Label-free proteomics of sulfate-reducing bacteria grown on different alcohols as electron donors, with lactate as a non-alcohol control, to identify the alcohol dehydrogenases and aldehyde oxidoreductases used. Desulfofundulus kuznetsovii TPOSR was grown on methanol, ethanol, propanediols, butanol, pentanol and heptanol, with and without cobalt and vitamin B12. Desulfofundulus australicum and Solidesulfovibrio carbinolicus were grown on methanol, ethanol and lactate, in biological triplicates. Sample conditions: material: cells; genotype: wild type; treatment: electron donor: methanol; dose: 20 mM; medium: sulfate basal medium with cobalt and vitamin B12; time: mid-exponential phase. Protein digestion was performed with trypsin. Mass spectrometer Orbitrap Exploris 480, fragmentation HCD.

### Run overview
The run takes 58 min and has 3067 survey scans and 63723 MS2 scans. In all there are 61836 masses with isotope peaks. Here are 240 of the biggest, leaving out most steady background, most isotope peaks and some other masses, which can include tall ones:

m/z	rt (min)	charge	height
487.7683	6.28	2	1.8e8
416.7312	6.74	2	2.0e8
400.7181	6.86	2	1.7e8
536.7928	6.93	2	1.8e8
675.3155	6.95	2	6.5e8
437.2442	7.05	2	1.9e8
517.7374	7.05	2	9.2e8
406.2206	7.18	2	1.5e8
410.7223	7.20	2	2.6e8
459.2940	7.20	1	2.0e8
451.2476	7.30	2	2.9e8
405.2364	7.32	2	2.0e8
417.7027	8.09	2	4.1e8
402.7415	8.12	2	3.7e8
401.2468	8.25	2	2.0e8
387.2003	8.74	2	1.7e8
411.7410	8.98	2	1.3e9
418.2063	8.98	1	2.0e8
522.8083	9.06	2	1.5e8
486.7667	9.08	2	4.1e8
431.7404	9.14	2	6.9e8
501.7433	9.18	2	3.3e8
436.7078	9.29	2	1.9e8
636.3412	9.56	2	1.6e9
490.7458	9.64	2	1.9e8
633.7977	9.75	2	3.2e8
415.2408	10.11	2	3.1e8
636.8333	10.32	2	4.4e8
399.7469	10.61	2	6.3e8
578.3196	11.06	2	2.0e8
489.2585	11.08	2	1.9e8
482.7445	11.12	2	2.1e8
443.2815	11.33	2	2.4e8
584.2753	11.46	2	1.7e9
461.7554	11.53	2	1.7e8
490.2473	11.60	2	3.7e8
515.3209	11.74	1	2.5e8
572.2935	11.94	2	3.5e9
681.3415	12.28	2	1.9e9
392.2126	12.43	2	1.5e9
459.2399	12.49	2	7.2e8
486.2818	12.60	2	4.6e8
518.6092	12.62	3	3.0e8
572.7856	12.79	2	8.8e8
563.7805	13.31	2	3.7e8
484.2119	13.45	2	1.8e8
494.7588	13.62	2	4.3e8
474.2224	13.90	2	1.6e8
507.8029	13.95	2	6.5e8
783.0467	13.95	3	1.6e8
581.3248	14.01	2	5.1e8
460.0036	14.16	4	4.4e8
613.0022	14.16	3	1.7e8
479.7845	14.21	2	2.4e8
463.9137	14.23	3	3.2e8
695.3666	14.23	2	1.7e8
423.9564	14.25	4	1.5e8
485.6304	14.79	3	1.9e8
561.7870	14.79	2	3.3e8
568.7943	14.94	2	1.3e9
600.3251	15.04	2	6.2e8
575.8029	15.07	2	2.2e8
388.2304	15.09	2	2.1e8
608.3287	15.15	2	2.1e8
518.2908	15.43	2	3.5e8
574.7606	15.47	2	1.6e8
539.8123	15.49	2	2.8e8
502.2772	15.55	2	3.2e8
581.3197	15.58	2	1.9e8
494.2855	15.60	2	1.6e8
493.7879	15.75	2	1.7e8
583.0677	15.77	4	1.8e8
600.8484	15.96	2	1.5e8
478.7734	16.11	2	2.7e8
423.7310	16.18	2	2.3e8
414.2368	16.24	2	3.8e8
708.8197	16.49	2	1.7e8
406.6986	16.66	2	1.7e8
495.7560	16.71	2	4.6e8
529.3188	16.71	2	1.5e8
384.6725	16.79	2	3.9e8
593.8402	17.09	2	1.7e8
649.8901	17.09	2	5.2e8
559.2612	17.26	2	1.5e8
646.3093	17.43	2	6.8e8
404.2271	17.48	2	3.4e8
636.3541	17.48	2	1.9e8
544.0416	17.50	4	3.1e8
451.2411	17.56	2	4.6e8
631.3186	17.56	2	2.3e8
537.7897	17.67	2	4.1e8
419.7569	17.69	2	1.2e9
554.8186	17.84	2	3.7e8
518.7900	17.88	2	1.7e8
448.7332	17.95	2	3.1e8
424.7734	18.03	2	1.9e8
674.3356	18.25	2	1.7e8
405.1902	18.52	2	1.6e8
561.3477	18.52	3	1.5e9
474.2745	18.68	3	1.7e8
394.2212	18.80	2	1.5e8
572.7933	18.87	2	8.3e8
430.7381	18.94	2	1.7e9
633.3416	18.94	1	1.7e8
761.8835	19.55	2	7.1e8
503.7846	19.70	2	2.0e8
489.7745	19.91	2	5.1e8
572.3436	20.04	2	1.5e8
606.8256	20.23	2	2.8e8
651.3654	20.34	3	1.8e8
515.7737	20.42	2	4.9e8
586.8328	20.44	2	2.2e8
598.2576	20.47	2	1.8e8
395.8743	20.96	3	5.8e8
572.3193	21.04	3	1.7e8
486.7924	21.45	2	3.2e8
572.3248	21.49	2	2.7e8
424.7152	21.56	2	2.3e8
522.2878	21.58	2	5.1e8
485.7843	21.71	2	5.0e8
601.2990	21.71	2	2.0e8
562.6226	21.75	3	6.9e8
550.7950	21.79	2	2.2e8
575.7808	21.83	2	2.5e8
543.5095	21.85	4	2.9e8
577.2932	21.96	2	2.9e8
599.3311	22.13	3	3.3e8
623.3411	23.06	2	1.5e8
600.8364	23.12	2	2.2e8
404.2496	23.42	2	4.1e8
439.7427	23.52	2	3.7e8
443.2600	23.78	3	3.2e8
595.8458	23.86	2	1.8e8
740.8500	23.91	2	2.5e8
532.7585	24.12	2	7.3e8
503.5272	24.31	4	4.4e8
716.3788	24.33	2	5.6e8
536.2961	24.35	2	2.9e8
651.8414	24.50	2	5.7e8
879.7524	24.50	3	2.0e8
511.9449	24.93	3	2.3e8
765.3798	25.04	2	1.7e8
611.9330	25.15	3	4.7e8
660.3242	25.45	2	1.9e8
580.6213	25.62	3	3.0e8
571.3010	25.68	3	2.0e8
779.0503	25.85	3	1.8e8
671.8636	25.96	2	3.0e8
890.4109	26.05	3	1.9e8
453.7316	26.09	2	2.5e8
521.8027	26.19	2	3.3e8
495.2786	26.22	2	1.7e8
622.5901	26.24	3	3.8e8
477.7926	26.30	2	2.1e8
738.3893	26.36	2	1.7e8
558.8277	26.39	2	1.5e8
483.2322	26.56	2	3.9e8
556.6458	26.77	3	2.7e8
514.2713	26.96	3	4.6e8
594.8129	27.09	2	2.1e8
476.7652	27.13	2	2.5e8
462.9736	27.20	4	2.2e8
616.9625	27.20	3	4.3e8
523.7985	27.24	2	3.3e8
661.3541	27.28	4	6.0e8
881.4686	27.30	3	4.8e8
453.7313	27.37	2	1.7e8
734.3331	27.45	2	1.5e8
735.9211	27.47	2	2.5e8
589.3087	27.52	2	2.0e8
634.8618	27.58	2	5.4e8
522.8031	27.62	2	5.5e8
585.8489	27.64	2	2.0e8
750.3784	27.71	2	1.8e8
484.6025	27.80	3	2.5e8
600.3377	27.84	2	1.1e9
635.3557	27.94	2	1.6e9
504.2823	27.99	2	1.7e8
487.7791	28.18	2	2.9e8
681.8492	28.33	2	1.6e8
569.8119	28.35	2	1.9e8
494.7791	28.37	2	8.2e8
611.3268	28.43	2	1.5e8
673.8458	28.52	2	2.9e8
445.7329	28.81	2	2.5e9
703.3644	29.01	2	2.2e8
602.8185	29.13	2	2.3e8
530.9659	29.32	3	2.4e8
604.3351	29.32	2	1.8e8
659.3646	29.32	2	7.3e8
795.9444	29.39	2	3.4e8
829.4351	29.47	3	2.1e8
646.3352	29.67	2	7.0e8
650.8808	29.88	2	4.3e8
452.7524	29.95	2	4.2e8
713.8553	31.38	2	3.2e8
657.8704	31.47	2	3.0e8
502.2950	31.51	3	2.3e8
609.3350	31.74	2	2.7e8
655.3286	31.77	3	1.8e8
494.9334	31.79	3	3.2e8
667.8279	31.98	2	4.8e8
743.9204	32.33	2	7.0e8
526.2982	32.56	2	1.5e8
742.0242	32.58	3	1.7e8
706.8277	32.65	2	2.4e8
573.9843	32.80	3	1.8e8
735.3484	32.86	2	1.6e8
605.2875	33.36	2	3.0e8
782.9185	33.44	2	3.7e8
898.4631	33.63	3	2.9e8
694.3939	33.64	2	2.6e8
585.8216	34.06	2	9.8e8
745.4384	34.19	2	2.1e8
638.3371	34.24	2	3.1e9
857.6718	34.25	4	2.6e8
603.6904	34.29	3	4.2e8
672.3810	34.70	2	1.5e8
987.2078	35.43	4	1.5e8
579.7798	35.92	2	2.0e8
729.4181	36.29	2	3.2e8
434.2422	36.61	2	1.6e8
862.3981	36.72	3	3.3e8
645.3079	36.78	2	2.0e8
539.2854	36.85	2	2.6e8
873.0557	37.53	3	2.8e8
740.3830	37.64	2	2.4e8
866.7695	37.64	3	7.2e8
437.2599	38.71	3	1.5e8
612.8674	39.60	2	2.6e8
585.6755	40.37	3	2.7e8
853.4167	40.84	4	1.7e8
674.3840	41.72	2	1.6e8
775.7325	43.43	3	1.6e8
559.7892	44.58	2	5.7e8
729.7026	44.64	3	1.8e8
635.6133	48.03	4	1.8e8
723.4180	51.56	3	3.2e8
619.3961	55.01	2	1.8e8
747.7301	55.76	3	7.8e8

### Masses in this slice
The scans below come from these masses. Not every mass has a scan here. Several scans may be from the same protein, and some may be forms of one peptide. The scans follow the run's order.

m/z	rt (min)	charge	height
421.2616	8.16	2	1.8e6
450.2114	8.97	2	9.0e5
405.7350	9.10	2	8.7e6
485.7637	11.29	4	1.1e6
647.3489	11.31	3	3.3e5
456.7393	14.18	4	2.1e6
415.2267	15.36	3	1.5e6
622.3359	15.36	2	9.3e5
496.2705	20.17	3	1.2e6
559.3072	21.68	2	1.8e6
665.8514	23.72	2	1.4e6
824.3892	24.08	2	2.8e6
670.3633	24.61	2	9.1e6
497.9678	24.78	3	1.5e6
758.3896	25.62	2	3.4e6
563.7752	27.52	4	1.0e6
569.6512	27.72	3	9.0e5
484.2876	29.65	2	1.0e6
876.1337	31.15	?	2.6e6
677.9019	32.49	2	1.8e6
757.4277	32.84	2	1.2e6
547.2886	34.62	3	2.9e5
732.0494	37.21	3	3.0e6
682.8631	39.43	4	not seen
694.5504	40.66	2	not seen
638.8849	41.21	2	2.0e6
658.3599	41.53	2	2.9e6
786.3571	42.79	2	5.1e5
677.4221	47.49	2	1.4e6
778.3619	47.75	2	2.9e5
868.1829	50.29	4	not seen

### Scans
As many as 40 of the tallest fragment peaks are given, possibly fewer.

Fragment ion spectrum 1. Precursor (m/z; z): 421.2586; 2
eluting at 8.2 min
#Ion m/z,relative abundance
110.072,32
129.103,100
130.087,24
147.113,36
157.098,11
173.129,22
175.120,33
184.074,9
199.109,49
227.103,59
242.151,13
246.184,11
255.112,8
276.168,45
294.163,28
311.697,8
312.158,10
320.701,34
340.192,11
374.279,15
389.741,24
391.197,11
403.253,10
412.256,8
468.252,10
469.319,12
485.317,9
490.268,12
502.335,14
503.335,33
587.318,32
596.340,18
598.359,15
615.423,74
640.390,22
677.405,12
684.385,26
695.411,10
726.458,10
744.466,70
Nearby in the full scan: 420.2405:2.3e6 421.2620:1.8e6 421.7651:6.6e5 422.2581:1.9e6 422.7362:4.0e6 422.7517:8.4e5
Best hit: unassigned

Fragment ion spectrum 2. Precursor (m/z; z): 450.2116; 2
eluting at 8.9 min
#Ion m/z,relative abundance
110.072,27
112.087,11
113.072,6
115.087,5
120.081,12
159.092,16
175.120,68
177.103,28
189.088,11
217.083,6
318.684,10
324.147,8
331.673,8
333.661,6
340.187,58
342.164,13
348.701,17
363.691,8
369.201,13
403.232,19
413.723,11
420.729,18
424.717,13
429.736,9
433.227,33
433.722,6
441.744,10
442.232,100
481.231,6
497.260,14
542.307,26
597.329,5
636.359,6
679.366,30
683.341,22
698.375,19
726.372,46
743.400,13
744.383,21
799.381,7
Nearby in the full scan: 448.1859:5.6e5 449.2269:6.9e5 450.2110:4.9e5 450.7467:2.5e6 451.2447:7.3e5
Best hit: SEWQHGR
Match confidence: high
Protein: DNA-binding response regulator (C3Y92_05900, A0A4P6HI26, Solidesulfovibrio carbinolicus)
Peak labels: 110.072 is imm. H, 112.087 is imm. R-NH3, 159.092 is imm. W, 175.120 is y1, 189.088 is a2, 217.083 is b2, 333.661 is y5-NH3²⁺, 369.201 is y3, 497.260 is y4, 683.341 is y5

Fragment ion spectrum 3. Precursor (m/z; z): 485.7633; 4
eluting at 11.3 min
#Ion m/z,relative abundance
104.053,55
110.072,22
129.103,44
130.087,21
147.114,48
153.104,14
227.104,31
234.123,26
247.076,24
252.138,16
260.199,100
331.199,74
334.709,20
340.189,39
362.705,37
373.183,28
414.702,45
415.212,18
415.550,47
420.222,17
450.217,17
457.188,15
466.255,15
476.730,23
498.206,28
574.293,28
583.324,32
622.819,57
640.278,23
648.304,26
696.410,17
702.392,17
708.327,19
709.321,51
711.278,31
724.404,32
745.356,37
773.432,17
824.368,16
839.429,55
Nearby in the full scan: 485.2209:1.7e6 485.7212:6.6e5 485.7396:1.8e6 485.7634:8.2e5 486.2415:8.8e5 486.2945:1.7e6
Best hit: KKPNDIPSEGTAGNDIKR
Match confidence: high
Protein: Recombinase RecA (C3Y92_15825, A0A4P6HT58, Solidesulfovibrio carbinolicus)
Peak labels: 129.103 is b2²⁺, 415.550 is y12³⁺, 466.255 is y9²⁺, 574.293 is y11²⁺, 583.324 is b5, 622.819 is y12²⁺, 696.410 is b6, 702.392 is y6, 773.432 is y7

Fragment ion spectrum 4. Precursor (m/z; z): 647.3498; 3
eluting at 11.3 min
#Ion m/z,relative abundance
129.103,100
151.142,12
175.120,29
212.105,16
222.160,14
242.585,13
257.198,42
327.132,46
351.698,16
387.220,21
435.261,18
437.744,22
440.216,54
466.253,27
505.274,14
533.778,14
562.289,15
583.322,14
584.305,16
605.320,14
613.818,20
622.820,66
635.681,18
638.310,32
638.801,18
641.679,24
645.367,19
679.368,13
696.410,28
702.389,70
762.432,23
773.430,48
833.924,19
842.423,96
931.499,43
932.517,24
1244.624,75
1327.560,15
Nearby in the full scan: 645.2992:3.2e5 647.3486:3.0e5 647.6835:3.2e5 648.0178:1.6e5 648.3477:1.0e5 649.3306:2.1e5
Same neutral mass as scan 3, at another charge and at about the same time. Recurring here: scan 3's b2²⁺, b5, b6, y6, y7, y9²⁺ and y12²⁺.
Best hit: KKPNDIPSEGTAGNDIKR
Match confidence: very high
Protein: Recombinase RecA (C3Y92_15825, A0A4P6HT58, Solidesulfovibrio carbinolicus)
Peak labels: 129.103 is b2²⁺, 175.120 is y1, 212.105 is internal-PN, 257.198 is b2, 327.132 is internal-PND, 351.698 is y6²⁺, 387.220 is y7²⁺, 437.744 is y8²⁺, 440.216 is internal-PNDI, 466.253 is y9²⁺, 505.274 is b9²⁺, 533.778 is b10²⁺, 583.322 is b5, 584.305 is b11²⁺, 613.818 is y12-H2O²⁺, 622.820 is y12²⁺, 641.679 is p-NH3³⁺, 645.367 is y5, 679.368 is y13²⁺, 696.410 is b6, 702.389 is y6, 773.430 is y7, 842.423 is y16²⁺, 931.499 is y9, 1244.624 is y12

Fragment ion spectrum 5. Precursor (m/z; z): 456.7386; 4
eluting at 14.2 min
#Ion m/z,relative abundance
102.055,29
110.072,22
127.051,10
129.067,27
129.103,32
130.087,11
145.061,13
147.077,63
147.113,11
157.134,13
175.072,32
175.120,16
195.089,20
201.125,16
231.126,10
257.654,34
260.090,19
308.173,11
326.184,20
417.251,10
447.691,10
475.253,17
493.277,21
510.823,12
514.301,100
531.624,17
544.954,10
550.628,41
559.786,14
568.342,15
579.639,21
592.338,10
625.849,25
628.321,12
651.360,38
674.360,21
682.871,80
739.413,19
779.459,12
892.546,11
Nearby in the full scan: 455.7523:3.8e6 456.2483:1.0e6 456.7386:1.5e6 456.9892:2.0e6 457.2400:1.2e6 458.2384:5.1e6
Best hit: SSGDINDDKLKHPLER
Match confidence: very high
Protein: Recombinase RecA (C3Y92_15825, A0A4P6HT58, Solidesulfovibrio carbinolicus)
Peak labels: 102.055 is imm. E, 110.072 is imm. H, 127.051 is internal-SG-H2O, 145.061 is internal-SG, 147.077 is a2, 175.072 is b2, 175.120 is y1, 257.654 is y4²⁺, 260.090 is internal-SGD, 326.184 is y5²⁺, 417.251 is y3, 493.277 is y12³⁺, 510.823 is y8²⁺, 514.301 is y4, 531.624 is y13³⁺, 550.628 is y14³⁺, 568.342 is y9²⁺, 579.639 is y15³⁺, 625.849 is y10²⁺, 651.360 is y5, 674.360 is y11-NH3²⁺, 682.871 is y11²⁺, 739.413 is y12²⁺, 779.459 is y6, 892.546 is y7

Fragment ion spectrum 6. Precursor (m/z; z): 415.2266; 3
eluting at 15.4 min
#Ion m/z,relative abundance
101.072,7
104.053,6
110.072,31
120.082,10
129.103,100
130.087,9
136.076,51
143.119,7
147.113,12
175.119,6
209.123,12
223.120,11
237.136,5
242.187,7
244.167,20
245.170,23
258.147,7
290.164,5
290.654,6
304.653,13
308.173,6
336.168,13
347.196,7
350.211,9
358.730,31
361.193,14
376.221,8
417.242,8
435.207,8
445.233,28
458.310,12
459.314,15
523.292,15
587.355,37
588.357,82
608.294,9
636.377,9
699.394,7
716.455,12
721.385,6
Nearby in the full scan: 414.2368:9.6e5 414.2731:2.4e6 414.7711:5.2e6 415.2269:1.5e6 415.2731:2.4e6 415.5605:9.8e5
Best hit: HVAHYLFTQK
Match confidence: very high
Protein: Recombinase RecA (C3Y92_15825, A0A4P6HT58, Solidesulfovibrio carbinolicus)
Peak labels: 101.072 is imm. Q, 110.072 is imm. H, 120.082 is imm. F, 129.103 is y1-H2O, 130.087 is y1-NH3, 136.076 is imm. Y, 147.113 is y1, 223.120 is b4²⁺, 237.136 is b2, 258.147 is y2-NH3, 290.164 is b3-H2O, 304.653 is b5²⁺, 308.173 is b3, 361.193 is b6²⁺, 376.221 is y3, 445.233 is b4, 523.292 is y4, 608.294 is b5, 636.377 is y5, 721.385 is b6

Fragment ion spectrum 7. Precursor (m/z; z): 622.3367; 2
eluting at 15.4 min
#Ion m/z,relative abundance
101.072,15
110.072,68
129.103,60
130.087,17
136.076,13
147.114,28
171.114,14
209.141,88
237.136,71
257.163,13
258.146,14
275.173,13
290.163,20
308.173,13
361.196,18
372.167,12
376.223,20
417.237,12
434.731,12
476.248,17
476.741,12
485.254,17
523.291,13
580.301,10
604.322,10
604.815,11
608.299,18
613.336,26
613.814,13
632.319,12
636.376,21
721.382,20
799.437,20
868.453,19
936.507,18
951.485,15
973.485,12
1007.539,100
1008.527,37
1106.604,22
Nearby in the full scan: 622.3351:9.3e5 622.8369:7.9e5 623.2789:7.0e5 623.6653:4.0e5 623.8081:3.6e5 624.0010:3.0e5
Same neutral mass as scan 6, at another charge and at about the same time. The peaks in common include scan 6's b3, b5, b6, b6²⁺, y1, y3, y4 and y5.
Best hit: HVAHYLFTQK
Match confidence: very high
Protein: Recombinase RecA (C3Y92_15825, A0A4P6HT58, Solidesulfovibrio carbinolicus)
Peak labels: 101.072 is imm. Q, 110.072 is imm. H, 129.103 is y1-H2O, 130.087 is y1-NH3, 136.076 is imm. Y, 147.114 is y1, 171.114 is internal-VA, 209.141 is a2, 237.136 is b2, 257.163 is y2-H2O, 258.146 is y2-NH3, 275.173 is y2, 290.163 is b3-H2O, 308.173 is b3, 361.196 is b6²⁺, 372.167 is internal-AHY, 376.223 is y3, 434.731 is b7²⁺, 476.248 is b8-H2O²⁺, 485.254 is b8²⁺, 523.291 is y4, 580.301 is a5, 608.299 is b5, 613.336 is p-H2O²⁺, 636.376 is y5, 721.382 is b6, 799.437 is y6, 868.453 is b7, 936.507 is y7, 951.485 is b8-H2O, 1007.539 is y8, 1106.604 is y9

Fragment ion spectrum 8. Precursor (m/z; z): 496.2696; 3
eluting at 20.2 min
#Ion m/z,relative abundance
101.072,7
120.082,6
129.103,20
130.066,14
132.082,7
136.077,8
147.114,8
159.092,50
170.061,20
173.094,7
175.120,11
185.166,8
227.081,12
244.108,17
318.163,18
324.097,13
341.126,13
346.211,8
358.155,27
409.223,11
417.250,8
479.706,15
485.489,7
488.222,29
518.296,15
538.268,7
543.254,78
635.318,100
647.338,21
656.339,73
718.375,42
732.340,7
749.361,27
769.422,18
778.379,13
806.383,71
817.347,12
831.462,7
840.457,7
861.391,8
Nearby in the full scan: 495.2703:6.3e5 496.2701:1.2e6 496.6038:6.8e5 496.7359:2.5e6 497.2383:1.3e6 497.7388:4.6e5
Best hit: RAEADILAETAAQK
Match confidence: very high
Protein: Shikimate kinase (aroK, A0A4P6HPK8, Solidesulfovibrio carbinolicus)
Peak labels: 101.072 is imm. Q, 129.103 is y1-H2O, 147.114 is y1, 346.211 is y3, 417.250 is y4, 518.296 is y5, 543.254 is b5, 647.338 is y6, 656.339 is b6, 718.375 is y7, 769.422 is b7, 831.462 is y8, 840.457 is b8
Probably mixed in: WGNPEAYR (2+, m/z 496.74): 175.120 is y1, 244.108 is b2, 358.155 is b3, 409.223 is y3, 538.268 is y4, 635.318 is y5, 749.361 is y6, 806.383 is y7

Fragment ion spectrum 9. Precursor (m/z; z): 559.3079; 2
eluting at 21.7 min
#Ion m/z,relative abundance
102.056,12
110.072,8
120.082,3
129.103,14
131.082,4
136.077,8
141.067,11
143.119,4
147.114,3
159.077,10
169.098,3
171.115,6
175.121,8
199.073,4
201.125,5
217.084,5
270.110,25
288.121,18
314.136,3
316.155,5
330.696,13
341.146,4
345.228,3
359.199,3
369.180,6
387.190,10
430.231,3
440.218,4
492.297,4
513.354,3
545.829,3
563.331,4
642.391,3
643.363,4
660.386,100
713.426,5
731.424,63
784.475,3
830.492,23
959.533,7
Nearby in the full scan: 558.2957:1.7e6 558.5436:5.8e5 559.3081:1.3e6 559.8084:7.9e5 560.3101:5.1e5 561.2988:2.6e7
Best hit: ASEVAPAFVAR
Match confidence: very high
Protein: Glycosyltransferase (C3Y92_19955, A0A4P6HTP5, Solidesulfovibrio carbinolicus)
Peak labels: 102.056 is imm. E, 120.082 is imm. F, 131.082 is a2, 141.067 is b2-H2O, 143.119 is internal-VA-CO, 159.077 is b2, 169.098 is internal-AP, 171.115 is internal-VA, 175.121 is y1, 199.073 is internal-SE-H2O, 217.084 is internal-SE, 270.110 is b3-H2O, 288.121 is b3, 330.696 is y6²⁺, 345.228 is y3, 369.180 is b4-H2O, 387.190 is b4, 440.218 is b5-H2O, 492.297 is y4, 563.331 is y5, 643.363 is y6-NH3, 660.386 is y6, 731.424 is y7, 830.492 is y8, 959.533 is y9

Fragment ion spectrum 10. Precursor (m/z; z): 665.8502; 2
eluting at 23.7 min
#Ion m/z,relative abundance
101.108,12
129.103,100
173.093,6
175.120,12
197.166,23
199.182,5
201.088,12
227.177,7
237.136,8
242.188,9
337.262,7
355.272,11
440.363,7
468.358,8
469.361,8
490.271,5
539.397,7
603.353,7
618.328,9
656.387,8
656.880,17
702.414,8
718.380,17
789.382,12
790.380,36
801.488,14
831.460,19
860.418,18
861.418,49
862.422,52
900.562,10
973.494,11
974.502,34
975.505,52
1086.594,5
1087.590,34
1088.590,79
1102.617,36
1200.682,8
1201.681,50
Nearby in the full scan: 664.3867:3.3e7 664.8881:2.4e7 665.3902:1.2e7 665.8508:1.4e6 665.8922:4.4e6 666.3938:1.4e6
Best hit: AEADILAETAAQK
Match confidence: high
Protein: Shikimate kinase (aroK, A0A4P6HPK8, Solidesulfovibrio carbinolicus)
Peak labels: 101.108 is imm. K, 129.103 is y1-H2O, 173.093 is a2, 201.088 is b2, 718.380 is y7, 831.460 is y8

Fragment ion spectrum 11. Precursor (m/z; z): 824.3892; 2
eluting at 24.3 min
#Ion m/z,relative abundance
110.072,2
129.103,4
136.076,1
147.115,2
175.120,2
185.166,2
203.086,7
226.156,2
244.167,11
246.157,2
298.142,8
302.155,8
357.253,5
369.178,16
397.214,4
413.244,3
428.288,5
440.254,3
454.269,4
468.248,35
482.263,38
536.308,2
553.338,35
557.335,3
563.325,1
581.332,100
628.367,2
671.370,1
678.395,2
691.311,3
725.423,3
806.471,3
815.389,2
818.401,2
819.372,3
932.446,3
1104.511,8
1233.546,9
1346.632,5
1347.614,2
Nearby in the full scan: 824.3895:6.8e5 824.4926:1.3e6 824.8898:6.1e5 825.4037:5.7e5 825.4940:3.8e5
Best hit: MAVIEGDLQTDNDAR
Match confidence: high
Protein: Hydrogenase accessory protein HypB (hypB, A0A4P6HM00, Solidesulfovibrio carbinolicus)
Peak labels: 175.120 is y1, 203.086 is b2, 246.157 is y2, 302.155 is b3, 691.311 is y6, 815.389 is p-H2O²⁺, 819.372 is y7, 932.446 is y8, 1104.511 is y10, 1233.546 is y11, 1346.632 is y12

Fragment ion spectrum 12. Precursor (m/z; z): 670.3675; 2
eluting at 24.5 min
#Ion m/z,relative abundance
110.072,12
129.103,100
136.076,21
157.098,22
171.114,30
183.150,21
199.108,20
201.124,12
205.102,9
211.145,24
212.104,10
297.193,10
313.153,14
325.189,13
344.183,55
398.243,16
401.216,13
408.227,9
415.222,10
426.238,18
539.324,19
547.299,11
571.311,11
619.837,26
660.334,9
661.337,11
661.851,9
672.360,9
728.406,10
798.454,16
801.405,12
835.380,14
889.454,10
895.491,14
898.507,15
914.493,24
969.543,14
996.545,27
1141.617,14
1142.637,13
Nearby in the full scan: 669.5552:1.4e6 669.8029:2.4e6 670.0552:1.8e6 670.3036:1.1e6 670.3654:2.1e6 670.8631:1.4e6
Best hit: NEPLLITGPGGSGK
Match confidence: low
Protein: Recombinase RecA (C3Y92_15825, A0A4P6HT58, Solidesulfovibrio carbinolicus), if the peptide is right
Peak labels: 129.103 is y1-H2O, 313.153 is a3, 660.334 is y8, 661.851 is p-NH3²⁺

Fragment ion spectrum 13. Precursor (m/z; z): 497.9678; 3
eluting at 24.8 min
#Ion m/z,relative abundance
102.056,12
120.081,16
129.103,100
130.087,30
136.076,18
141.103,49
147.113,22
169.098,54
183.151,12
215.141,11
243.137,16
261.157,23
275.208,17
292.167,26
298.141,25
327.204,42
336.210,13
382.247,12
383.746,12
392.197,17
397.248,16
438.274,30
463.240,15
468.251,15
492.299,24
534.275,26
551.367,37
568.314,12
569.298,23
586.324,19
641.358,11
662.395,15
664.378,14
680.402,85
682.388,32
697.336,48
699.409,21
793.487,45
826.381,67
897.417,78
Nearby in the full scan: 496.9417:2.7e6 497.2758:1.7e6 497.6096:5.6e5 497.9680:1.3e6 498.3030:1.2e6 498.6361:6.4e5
Best hit: QLKDTIIEIYKK
Match confidence: very high
Protein: Recombinase RecA (C3Y92_15825, A0A4P6HT58, Solidesulfovibrio carbinolicus)
Peak labels: 102.056 is imm. E, 129.103 is y1-H2O, 130.087 is y1-NH3, 136.076 is imm. Y, 147.113 is y1, 243.137 is b4²⁺, 275.208 is y2, 397.248 is y6²⁺, 438.274 is y3, 468.251 is b4-NH3, 492.299 is p-NH3³⁺, 551.367 is y4, 568.314 is b5-H2O, 569.298 is b5-NH3, 586.324 is b5, 662.395 is y5-H2O, 680.402 is y5, 682.388 is b6-NH3, 699.409 is b6, 793.487 is y6

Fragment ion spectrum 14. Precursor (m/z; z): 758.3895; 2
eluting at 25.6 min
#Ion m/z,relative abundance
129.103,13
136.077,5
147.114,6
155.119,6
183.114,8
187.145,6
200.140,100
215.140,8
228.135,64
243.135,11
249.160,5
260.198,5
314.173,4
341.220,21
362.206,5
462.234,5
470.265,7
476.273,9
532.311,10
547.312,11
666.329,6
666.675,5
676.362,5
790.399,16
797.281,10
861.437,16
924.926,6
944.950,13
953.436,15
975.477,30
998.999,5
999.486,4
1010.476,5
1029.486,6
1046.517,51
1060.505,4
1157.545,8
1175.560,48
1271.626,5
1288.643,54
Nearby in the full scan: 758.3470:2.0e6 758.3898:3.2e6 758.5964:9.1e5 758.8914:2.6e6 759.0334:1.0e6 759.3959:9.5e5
Best hit: NILEANANEASELK
Match confidence: very high
Protein: Hydrogenase accessory protein HypB (hypB, A0A4P6HM00, Solidesulfovibrio carbinolicus)
Peak labels: 129.103 is y1-H2O, 147.114 is y1, 200.140 is a2, 215.140 is internal-LE-CO, 228.135 is b2, 243.135 is internal-LE, 260.198 is y2, 314.173 is internal-LEA, 341.220 is b3, 470.265 is b4, 476.273 is y4, 547.312 is y5, 790.399 is y7, 861.437 is y8, 975.477 is y9, 1029.486 is y10-NH3, 1046.517 is y10, 1157.545 is y11-H2O, 1175.560 is y11, 1271.626 is y12-NH3, 1288.643 is y12

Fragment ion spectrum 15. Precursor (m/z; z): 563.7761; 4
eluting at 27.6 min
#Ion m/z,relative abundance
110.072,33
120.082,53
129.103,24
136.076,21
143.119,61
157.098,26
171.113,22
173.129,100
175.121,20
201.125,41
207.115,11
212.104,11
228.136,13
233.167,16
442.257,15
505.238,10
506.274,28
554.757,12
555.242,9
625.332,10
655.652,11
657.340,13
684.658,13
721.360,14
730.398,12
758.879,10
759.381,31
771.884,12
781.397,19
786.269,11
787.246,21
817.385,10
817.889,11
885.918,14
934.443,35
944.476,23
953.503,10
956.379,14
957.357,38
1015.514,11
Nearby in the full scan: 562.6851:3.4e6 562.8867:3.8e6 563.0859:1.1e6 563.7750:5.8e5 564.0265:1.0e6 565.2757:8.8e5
Best hit: SLSPPHFGYNHAYFQPAYR
Match confidence: very high
Protein: Glycosyltransferase (C3Y92_19955, A0A4P6HTP5, Solidesulfovibrio carbinolicus)
Peak labels: 110.072 is imm. H, 120.082 is imm. F, 136.076 is imm. Y, 173.129 is a2, 175.121 is y1, 201.125 is b2, 506.274 is y4, 655.652 is y16³⁺, 684.658 is y17³⁺, 781.397 is y6, 817.385 is y13²⁺, 817.889 is y13²⁺+i, 885.918 is y14²⁺, 934.443 is y15²⁺, 944.476 is y7, 1015.514 is y8

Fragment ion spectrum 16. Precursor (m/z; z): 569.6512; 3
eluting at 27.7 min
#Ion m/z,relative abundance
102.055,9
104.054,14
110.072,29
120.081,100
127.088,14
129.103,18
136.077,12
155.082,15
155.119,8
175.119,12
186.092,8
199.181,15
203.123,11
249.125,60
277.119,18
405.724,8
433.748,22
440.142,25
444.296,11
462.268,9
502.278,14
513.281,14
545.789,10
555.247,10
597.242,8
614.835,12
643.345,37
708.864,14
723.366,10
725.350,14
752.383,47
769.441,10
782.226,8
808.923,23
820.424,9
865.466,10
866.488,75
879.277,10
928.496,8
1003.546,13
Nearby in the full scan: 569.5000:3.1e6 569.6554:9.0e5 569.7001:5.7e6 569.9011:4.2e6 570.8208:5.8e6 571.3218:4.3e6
Best hit: VMFVQSENSLVGLKR
Match confidence: low
Protein: Recombinase RecA (C3Y92_15825, A0A4P6HT58, Solidesulfovibrio carbinolicus), if the peptide is right
Peak labels: 102.055 is imm. E, 104.054 is imm. M, 120.081 is imm. F, 175.119 is y1, 203.123 is a2

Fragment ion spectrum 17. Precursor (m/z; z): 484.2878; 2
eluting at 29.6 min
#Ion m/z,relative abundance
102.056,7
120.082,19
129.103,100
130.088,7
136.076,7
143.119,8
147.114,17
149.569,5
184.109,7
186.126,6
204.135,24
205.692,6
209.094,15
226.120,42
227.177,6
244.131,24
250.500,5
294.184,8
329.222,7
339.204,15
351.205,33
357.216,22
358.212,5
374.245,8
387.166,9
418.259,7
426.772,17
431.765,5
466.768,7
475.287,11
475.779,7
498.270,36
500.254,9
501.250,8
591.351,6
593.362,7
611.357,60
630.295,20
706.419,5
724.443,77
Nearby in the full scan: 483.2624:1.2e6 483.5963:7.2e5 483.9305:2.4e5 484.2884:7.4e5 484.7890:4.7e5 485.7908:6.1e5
Best hit: DKLLFFGK
Match confidence: very high
Protein: Recombinase RecA (C3Y92_15825, A0A4P6HT58, Solidesulfovibrio carbinolicus)
Peak labels: 120.082 is imm. F, 129.103 is y1-H2O, 130.088 is y1-NH3, 147.114 is y1, 186.126 is y2-H2O, 204.135 is y2, 226.120 is b2-H2O, 227.177 is internal-LL, 244.131 is b2, 329.222 is a3, 339.204 is b3-H2O, 351.205 is y3, 357.216 is b3, 374.245 is internal-LLF, 418.259 is y7-NH3²⁺, 426.772 is y7²⁺, 475.287 is p-H2O²⁺, 475.779 is p-NH3²⁺, 498.270 is y4, 611.357 is y5, 724.443 is y6

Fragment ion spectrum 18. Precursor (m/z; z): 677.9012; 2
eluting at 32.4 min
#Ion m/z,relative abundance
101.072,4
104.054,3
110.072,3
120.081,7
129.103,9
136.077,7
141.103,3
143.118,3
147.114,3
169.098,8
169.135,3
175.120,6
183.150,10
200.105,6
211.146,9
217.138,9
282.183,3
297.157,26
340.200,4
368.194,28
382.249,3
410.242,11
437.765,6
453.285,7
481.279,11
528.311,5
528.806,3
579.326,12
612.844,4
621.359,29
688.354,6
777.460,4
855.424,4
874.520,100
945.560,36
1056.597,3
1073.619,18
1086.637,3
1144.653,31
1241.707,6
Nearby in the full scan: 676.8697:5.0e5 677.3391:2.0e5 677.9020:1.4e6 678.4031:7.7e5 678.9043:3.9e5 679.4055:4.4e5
Best hit: IPAQAPVVGSIFR
Match confidence: very high
Protein: Glycosyltransferase (C3Y92_19955, A0A4P6HTP5, Solidesulfovibrio carbinolicus)
Peak labels: 101.072 is imm. Q, 120.081 is imm. F, 141.103 is internal-PA-CO, 169.098 is internal-PA, 175.120 is y1, 183.150 is a2, 200.105 is internal-AQ, 211.146 is b2, 282.183 is b3, 297.157 is internal-PAQ, 368.194 is internal-PAQA, 382.249 is a4, 410.242 is b4, 437.765 is y8²⁺, 453.285 is a5, 481.279 is b5, 528.311 is y10-H2O²⁺, 579.326 is y5, 612.844 is y12-NH3²⁺, 621.359 is y12²⁺, 777.460 is y7, 874.520 is y8, 945.560 is y9, 1056.597 is y10-NH3, 1073.619 is y10, 1144.653 is y11, 1241.707 is y12

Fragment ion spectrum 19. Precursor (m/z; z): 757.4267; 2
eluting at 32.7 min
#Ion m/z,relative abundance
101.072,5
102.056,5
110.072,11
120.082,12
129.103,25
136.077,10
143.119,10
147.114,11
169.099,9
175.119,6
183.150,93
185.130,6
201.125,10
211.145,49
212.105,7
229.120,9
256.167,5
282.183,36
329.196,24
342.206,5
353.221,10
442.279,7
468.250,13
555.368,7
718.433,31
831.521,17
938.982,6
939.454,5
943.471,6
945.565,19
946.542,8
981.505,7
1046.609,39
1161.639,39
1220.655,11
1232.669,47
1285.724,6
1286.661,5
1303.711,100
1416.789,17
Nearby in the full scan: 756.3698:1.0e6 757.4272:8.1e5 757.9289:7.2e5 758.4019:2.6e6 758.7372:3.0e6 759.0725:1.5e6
Best hit: PLAADTNIYLIGPR
Match confidence: very high
Protein: Shikimate kinase (aroK, A0A4P6HPK8, Solidesulfovibrio carbinolicus)
Peak labels: 136.077 is imm. Y, 175.119 is y1, 183.150 is a2, 185.130 is internal-LA, 211.145 is b2, 256.167 is internal-LAA, 282.183 is b3, 329.196 is y3, 353.221 is b4, 442.279 is y4, 468.250 is b5, 555.368 is y5, 718.433 is y6, 831.521 is y7, 945.565 is y8, 1046.609 is y9, 1161.639 is y10, 1232.669 is y11, 1285.724 is y12-H2O, 1286.661 is y12-NH3, 1303.711 is y12, 1416.789 is y13

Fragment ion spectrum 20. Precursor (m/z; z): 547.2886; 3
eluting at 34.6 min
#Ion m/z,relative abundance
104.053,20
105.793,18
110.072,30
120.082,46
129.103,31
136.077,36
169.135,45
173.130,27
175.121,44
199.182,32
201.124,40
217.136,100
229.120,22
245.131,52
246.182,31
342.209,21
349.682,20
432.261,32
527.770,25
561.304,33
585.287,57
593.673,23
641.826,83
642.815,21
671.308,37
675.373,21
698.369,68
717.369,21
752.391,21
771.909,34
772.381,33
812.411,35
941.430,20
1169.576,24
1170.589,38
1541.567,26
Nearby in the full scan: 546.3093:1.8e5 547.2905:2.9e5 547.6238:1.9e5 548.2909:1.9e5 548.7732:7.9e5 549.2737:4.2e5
Best hit: PFLIDLENHEASVR
Match confidence: very high
Protein: DNA-binding response regulator (C3Y92_05900, A0A4P6HI26, Solidesulfovibrio carbinolicus)
Peak labels: 110.072 is imm. H, 120.082 is imm. F, 175.121 is y1, 201.124 is internal-ID-CO, 217.136 is a2, 229.120 is internal-ID, 245.131 is b2, 342.209 is internal-LID, 349.682 is y6²⁺, 432.261 is y4, 527.770 is y9²⁺, 561.304 is y5, 585.287 is y10²⁺, 641.826 is y11²⁺, 698.369 is y6, 771.909 is y13²⁺, 812.411 is y7, 1169.576 is y10

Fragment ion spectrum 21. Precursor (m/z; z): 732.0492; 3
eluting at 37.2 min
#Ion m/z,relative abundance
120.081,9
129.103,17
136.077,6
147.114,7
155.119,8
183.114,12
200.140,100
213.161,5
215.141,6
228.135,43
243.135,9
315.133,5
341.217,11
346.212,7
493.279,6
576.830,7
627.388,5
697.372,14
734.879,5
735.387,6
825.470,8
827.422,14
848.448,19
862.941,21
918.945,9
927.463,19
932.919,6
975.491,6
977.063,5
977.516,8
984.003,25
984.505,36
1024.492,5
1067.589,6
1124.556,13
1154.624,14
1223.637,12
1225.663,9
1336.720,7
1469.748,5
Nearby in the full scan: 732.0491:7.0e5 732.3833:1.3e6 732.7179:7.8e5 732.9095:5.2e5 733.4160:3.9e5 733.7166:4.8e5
Compared with scan 14, this peptide measures about 678.36 Da heavier. Shared peaks include that scan's b2, b3 and y1. Shifted by that mass: scan 14's y4 to 1154.624 (y10 here), y5 to 1225.663 (y11 here).
Best hit: NILEANANEASELKGFFAQK
Match confidence: very high
Protein: Hydrogenase accessory protein HypB (hypB, A0A4P6HM00, Solidesulfovibrio carbinolicus)
Peak labels: 120.081 is imm. F, 129.103 is y1-H2O, 147.114 is y1, 200.140 is a2, 215.141 is internal-LE-CO, 228.135 is b2, 243.135 is internal-LE, 315.133 is internal-EAN, 341.217 is b3, 346.212 is y3, 493.279 is y4, 697.372 is y6, 734.879 is y13²⁺, 735.387 is y13²⁺+i, 825.470 is y7, 827.422 is y15²⁺, 862.941 is y16²⁺, 918.945 is y17-NH3²⁺, 927.463 is y17²⁺, 975.491 is y18-NH3²⁺, 984.003 is y18²⁺, 984.505 is y18²⁺+i, 1067.589 is y9, 1154.624 is y10, 1225.663 is y11

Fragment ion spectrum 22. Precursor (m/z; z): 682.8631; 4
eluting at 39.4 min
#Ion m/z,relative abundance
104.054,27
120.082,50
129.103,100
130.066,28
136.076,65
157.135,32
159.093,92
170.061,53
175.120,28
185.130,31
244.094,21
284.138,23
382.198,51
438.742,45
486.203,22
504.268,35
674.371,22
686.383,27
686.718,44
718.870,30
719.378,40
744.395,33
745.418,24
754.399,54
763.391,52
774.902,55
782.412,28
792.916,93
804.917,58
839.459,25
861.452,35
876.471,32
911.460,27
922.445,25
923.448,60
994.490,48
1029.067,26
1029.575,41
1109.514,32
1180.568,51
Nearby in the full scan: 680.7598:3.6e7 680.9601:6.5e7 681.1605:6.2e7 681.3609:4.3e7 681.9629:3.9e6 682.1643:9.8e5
Best hit: HRGDTPVIMLTAYDQDIDKLTGLR
Match confidence: high
Protein: DNA-binding response regulator (C3Y92_05900, A0A4P6HI26, Solidesulfovibrio carbinolicus)
Peak labels: 104.054 is imm. M, 136.076 is imm. Y, 175.120 is y1, 284.138 is b5²⁺, 382.198 is b7²⁺, 438.742 is b8²⁺, 504.268 is b9²⁺, 718.870 is y12²⁺, 719.378 is b13-H2O²⁺, 754.399 is y13²⁺, 763.391 is b7, 804.917 is y14²⁺, 861.452 is y15²⁺, 876.471 is b8

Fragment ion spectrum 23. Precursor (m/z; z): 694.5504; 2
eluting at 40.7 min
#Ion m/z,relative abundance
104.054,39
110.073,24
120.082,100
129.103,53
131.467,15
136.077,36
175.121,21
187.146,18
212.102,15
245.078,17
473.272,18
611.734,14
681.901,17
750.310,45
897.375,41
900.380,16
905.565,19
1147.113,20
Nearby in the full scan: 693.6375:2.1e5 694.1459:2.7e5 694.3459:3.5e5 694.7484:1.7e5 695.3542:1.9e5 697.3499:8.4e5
Best hit: unidentified

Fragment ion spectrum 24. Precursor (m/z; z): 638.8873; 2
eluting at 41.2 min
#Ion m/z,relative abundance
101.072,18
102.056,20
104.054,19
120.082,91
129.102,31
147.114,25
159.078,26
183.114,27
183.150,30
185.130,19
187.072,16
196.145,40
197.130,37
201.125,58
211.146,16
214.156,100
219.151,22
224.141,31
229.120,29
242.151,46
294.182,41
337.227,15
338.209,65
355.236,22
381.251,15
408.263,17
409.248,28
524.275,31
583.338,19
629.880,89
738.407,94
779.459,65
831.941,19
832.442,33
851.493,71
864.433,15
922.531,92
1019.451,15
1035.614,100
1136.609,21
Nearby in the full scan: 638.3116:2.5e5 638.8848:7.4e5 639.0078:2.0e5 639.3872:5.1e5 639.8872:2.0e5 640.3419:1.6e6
Best hit: QLLALTLTEFK
Match confidence: high
Protein: DNA-binding response regulator (C3Y92_05900, A0A4P6HI26, Solidesulfovibrio carbinolicus)
Peak labels: 101.072 is a1, 102.056 is imm. E, 120.082 is imm. F, 129.102 is y1-H2O, 147.114 is y1, 185.130 is internal-LA, 214.156 is a2, 224.141 is b2-H2O, 242.151 is b2, 294.182 is y2, 337.227 is b3-H2O, 338.209 is b3-NH3, 355.236 is b3, 408.263 is b4-H2O, 409.248 is b4-NH3, 524.275 is y4, 629.880 is p-H2O²⁺, 738.407 is y6, 851.493 is y7, 922.531 is y8, 1035.614 is y9

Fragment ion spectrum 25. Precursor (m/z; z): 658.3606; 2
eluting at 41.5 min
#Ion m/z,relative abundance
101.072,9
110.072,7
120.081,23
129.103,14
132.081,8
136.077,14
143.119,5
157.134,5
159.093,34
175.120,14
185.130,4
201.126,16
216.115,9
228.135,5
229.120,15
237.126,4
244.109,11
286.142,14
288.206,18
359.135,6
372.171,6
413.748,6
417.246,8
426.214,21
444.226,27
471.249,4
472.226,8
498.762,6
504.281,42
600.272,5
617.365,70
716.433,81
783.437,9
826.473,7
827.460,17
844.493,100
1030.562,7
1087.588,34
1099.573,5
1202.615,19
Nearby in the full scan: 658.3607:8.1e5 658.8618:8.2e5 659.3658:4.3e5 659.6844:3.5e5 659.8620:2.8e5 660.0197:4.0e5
Best hit: LDGWQVLSEIR
Match confidence: very high
Protein: DNA-binding response regulator (C3Y92_05900, A0A4P6HI26, Solidesulfovibrio carbinolicus)
Peak labels: 101.072 is imm. Q, 159.093 is imm. W, 175.120 is y1, 201.126 is a2, 216.115 is internal-GW-CO, 228.135 is internal-QV, 229.120 is b2, 244.109 is internal-GW, 286.142 is b3, 288.206 is y2, 359.135 is internal-DGW, 372.171 is internal-GWQ, 413.748 is y7-H2O²⁺, 417.246 is y3, 444.226 is a4, 472.226 is b4, 504.281 is y4, 600.272 is b5, 617.365 is y5, 716.433 is y6, 826.473 is y7-H2O, 827.460 is y7-NH3, 844.493 is y7, 1030.562 is y8, 1087.588 is y9, 1202.615 is y10

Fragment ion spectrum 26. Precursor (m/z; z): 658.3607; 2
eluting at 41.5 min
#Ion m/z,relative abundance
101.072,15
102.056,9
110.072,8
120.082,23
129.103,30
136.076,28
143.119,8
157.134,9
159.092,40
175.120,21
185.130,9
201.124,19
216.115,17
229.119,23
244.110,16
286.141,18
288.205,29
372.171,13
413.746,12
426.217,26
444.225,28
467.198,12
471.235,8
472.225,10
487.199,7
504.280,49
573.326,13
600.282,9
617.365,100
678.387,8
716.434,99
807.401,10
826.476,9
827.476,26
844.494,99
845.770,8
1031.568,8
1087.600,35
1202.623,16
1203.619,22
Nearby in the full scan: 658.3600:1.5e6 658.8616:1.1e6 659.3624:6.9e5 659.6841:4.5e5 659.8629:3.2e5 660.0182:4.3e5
Same precursor as scan 25 and at about the same time. The peaks in common include that scan's y1, y2, y4, y5, y6, y7, y9 and y10.
Best hit: LDGWQVLSEIR
Match confidence: very high
Protein: DNA-binding response regulator (C3Y92_05900, A0A4P6HI26, Solidesulfovibrio carbinolicus)
Peak labels: 101.072 is imm. Q, 102.056 is imm. E, 159.092 is imm. W, 175.120 is y1, 201.124 is a2, 216.115 is internal-GW-CO, 229.119 is b2, 244.110 is internal-GW, 286.141 is b3, 288.205 is y2, 372.171 is internal-GWQ, 413.746 is y7-H2O²⁺, 444.225 is a4, 471.235 is internal-GWQV, 472.225 is b4, 487.199 is internal-DGWQ, 504.280 is y4, 600.282 is b5, 617.365 is y5, 716.434 is y6, 826.476 is y7-H2O, 844.494 is y7, 1087.600 is y9, 1202.623 is y10, 1203.619 is y10+i

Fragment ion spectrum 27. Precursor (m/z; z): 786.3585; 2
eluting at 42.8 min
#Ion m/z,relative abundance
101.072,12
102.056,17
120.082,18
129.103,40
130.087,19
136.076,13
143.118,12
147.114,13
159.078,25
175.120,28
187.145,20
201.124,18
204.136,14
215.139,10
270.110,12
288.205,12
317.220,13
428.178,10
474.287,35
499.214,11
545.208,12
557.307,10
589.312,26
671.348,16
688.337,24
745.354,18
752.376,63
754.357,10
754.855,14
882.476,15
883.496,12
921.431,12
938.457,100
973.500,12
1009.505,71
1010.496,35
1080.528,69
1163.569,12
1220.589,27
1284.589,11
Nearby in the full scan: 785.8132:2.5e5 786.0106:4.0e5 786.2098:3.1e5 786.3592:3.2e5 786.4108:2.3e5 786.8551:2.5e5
Best hit: TGEGM[+15.9949]AAWYDWLR
Match confidence: very high
Protein: Hydrogenase accessory protein HypB (hypB, A0A4P6HM00, Solidesulfovibrio carbinolicus)
Peak labels: 102.056 is imm. E, 136.076 is imm. Y, 159.078 is b2, 175.120 is y1, 270.110 is b3-H2O, 288.205 is y2, 428.178 is b5-CH4SO, 474.287 is y3, 499.214 is b6-CH4SO, 545.208 is b6-H2O, 589.312 is y4, 752.376 is y5, 754.357 is p-CH4SO²⁺, 754.855 is p-CH4SO²⁺+i, 921.431 is y6-NH3, 938.457 is y6, 1009.505 is y7, 1080.528 is y8, 1163.569 is y9-CH4SO, 1220.589 is y10-CH4SO, 1284.589 is y10

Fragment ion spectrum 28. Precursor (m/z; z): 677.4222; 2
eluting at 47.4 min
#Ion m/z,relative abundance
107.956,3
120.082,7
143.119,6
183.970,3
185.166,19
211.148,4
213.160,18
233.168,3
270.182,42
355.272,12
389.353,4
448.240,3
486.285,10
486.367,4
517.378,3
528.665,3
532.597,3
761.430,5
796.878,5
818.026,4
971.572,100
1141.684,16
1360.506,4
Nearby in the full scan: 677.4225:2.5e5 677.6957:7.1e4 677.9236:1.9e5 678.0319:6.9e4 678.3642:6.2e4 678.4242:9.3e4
Best hit: LVGIPLTVLSWR
Match confidence: high
Protein: Glycosyltransferase (C3Y92_19955, A0A4P6HTP5, Solidesulfovibrio carbinolicus)
Peak labels: 185.166 is a2, 213.160 is b2, 270.182 is b3, 486.285 is y8²⁺, 761.430 is y6, 971.572 is y8, 1141.684 is y10

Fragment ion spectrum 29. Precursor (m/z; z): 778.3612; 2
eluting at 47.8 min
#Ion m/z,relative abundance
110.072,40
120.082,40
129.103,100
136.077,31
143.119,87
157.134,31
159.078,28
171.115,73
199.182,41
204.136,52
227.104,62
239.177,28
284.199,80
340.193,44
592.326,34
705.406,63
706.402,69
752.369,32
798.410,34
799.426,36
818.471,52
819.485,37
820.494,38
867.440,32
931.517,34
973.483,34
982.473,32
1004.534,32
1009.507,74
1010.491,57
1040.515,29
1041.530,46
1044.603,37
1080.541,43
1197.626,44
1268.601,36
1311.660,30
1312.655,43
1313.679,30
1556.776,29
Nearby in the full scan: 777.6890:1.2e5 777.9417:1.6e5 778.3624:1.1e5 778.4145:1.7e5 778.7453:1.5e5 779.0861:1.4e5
Relative to scan 27, the neutral mass is about 15.99 Da lighter. Shared peaks include that scan's b2, y5, y7 and y8. Shifted by that mass: that scan's y10 to 1268.601.
Best hit: TGEGMAAWYDWLR
Match confidence: high
Protein: Hydrogenase accessory protein HypB (hypB, A0A4P6HM00, Solidesulfovibrio carbinolicus)
Peak labels: 136.077 is imm. Y, 159.078 is b2, 752.369 is y5, 1009.507 is y7, 1080.541 is y8, 1268.601 is y10

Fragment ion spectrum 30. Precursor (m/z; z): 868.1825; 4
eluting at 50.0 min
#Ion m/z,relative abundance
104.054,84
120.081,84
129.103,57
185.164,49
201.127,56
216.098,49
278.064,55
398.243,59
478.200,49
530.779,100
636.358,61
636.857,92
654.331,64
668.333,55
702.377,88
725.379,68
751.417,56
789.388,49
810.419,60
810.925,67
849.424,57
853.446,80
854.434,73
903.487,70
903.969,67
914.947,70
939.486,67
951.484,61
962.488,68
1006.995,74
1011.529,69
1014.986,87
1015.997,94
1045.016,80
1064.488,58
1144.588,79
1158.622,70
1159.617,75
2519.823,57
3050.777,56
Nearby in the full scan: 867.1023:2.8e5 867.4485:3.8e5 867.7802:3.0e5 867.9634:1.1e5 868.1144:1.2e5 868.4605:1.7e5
Best hit: unassigned

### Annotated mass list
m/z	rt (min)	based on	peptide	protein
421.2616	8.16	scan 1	no label	-
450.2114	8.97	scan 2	SEWQHGR	DNA-binding response regulator (A0A4P6HI26)
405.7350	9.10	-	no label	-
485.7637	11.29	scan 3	KKPNDIPSEGTAGNDIKR	Recombinase RecA (A0A4P6HT58)
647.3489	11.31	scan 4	KKPNDIPSEGTAGNDIKR	Recombinase RecA (A0A4P6HT58)
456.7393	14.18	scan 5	SSGDINDDKLKHPLER	Recombinase RecA (A0A4P6HT58)
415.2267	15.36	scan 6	HVAHYLFTQK	Recombinase RecA (A0A4P6HT58)
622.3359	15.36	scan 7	HVAHYLFTQK	Recombinase RecA (A0A4P6HT58)
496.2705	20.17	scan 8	RAEADILAETAAQK	aroK
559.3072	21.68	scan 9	ASEVAPAFVAR	Glycosyltransferase (A0A4P6HTP5)
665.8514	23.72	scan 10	AEADILAETAAQK	aroK
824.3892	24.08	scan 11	MAVIEGDLQTDNDAR	hypB
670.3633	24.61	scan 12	NEPLLITGPGGSGK (uncertain)	Recombinase RecA (A0A4P6HT58), if the peptide is right
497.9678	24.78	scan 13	QLKDTIIEIYKK	Recombinase RecA (A0A4P6HT58)
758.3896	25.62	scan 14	NILEANANEASELK	hypB
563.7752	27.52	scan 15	SLSPPHFGYNHAYFQPAYR	Glycosyltransferase (A0A4P6HTP5)
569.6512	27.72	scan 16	VMFVQSENSLVGLKR (uncertain)	Recombinase RecA (A0A4P6HT58), if the peptide is right
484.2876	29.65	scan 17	DKLLFFGK	Recombinase RecA (A0A4P6HT58)
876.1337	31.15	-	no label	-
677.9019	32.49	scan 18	IPAQAPVVGSIFR	Glycosyltransferase (A0A4P6HTP5)
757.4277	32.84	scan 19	PLAADTNIYLIGPR	aroK
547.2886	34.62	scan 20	PFLIDLENHEASVR	DNA-binding response regulator (A0A4P6HI26)
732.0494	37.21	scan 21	NILEANANEASELKGFFAQK	hypB
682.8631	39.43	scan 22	HRGDTPVIMLTAYDQDIDKLTGLR	DNA-binding response regulator (A0A4P6HI26)
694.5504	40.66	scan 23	no label	-
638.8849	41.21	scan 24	QLLALTLTEFK	DNA-binding response regulator (A0A4P6HI26)
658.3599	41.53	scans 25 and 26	LDGWQVLSEIR	DNA-binding response regulator (A0A4P6HI26)
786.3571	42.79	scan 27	TGEGM[+15.9949]AAWYDWLR	hypB
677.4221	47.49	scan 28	LVGIPLTVLSWR	Glycosyltransferase (A0A4P6HTP5)
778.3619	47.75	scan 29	TGEGMAAWYDWLR	hypB
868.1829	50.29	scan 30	no label	-

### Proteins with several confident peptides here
- Scans 2, 20, 22, 24, 25 and 26: 5 peptides of DNA-binding response regulator (C3Y92_05900, A0A4P6HI26, Solidesulfovibrio carbinolicus). These scans cover residues 8-14, 72-106, 149-162 and 168-178 of its 245 residues.
- Scans 3, 4, 5, 6, 7, 13 and 17: 5 peptides of Recombinase RecA (C3Y92_15825, A0A4P6HT58, Solidesulfovibrio carbinolicus). These scans cover residues 451-458, 464-479, 575-584 and 642-671 of its 692 residues. Scans 12 and 16 may belong here too.
- Scans 8, 10 and 19: 3 peptides of Shikimate kinase (aroK, A0A4P6HPK8, Solidesulfovibrio carbinolicus). These scans cover residues 2-15 and 63-76 of its 174 residues.
- Scans 9, 15, 18 and 28: 4 peptides of Glycosyltransferase (C3Y92_19955, A0A4P6HTP5, Solidesulfovibrio carbinolicus). These scans cover residues 164-194, 255-267 and 406-416 of its 441 residues.
- Scans 11, 14, 21, 27 and 29: 4 peptides of Hydrogenase accessory protein HypB (hypB, A0A4P6HM00, Solidesulfovibrio carbinolicus). These scans cover residues 8-27, 59-73 and 198-210 of its 220 residues.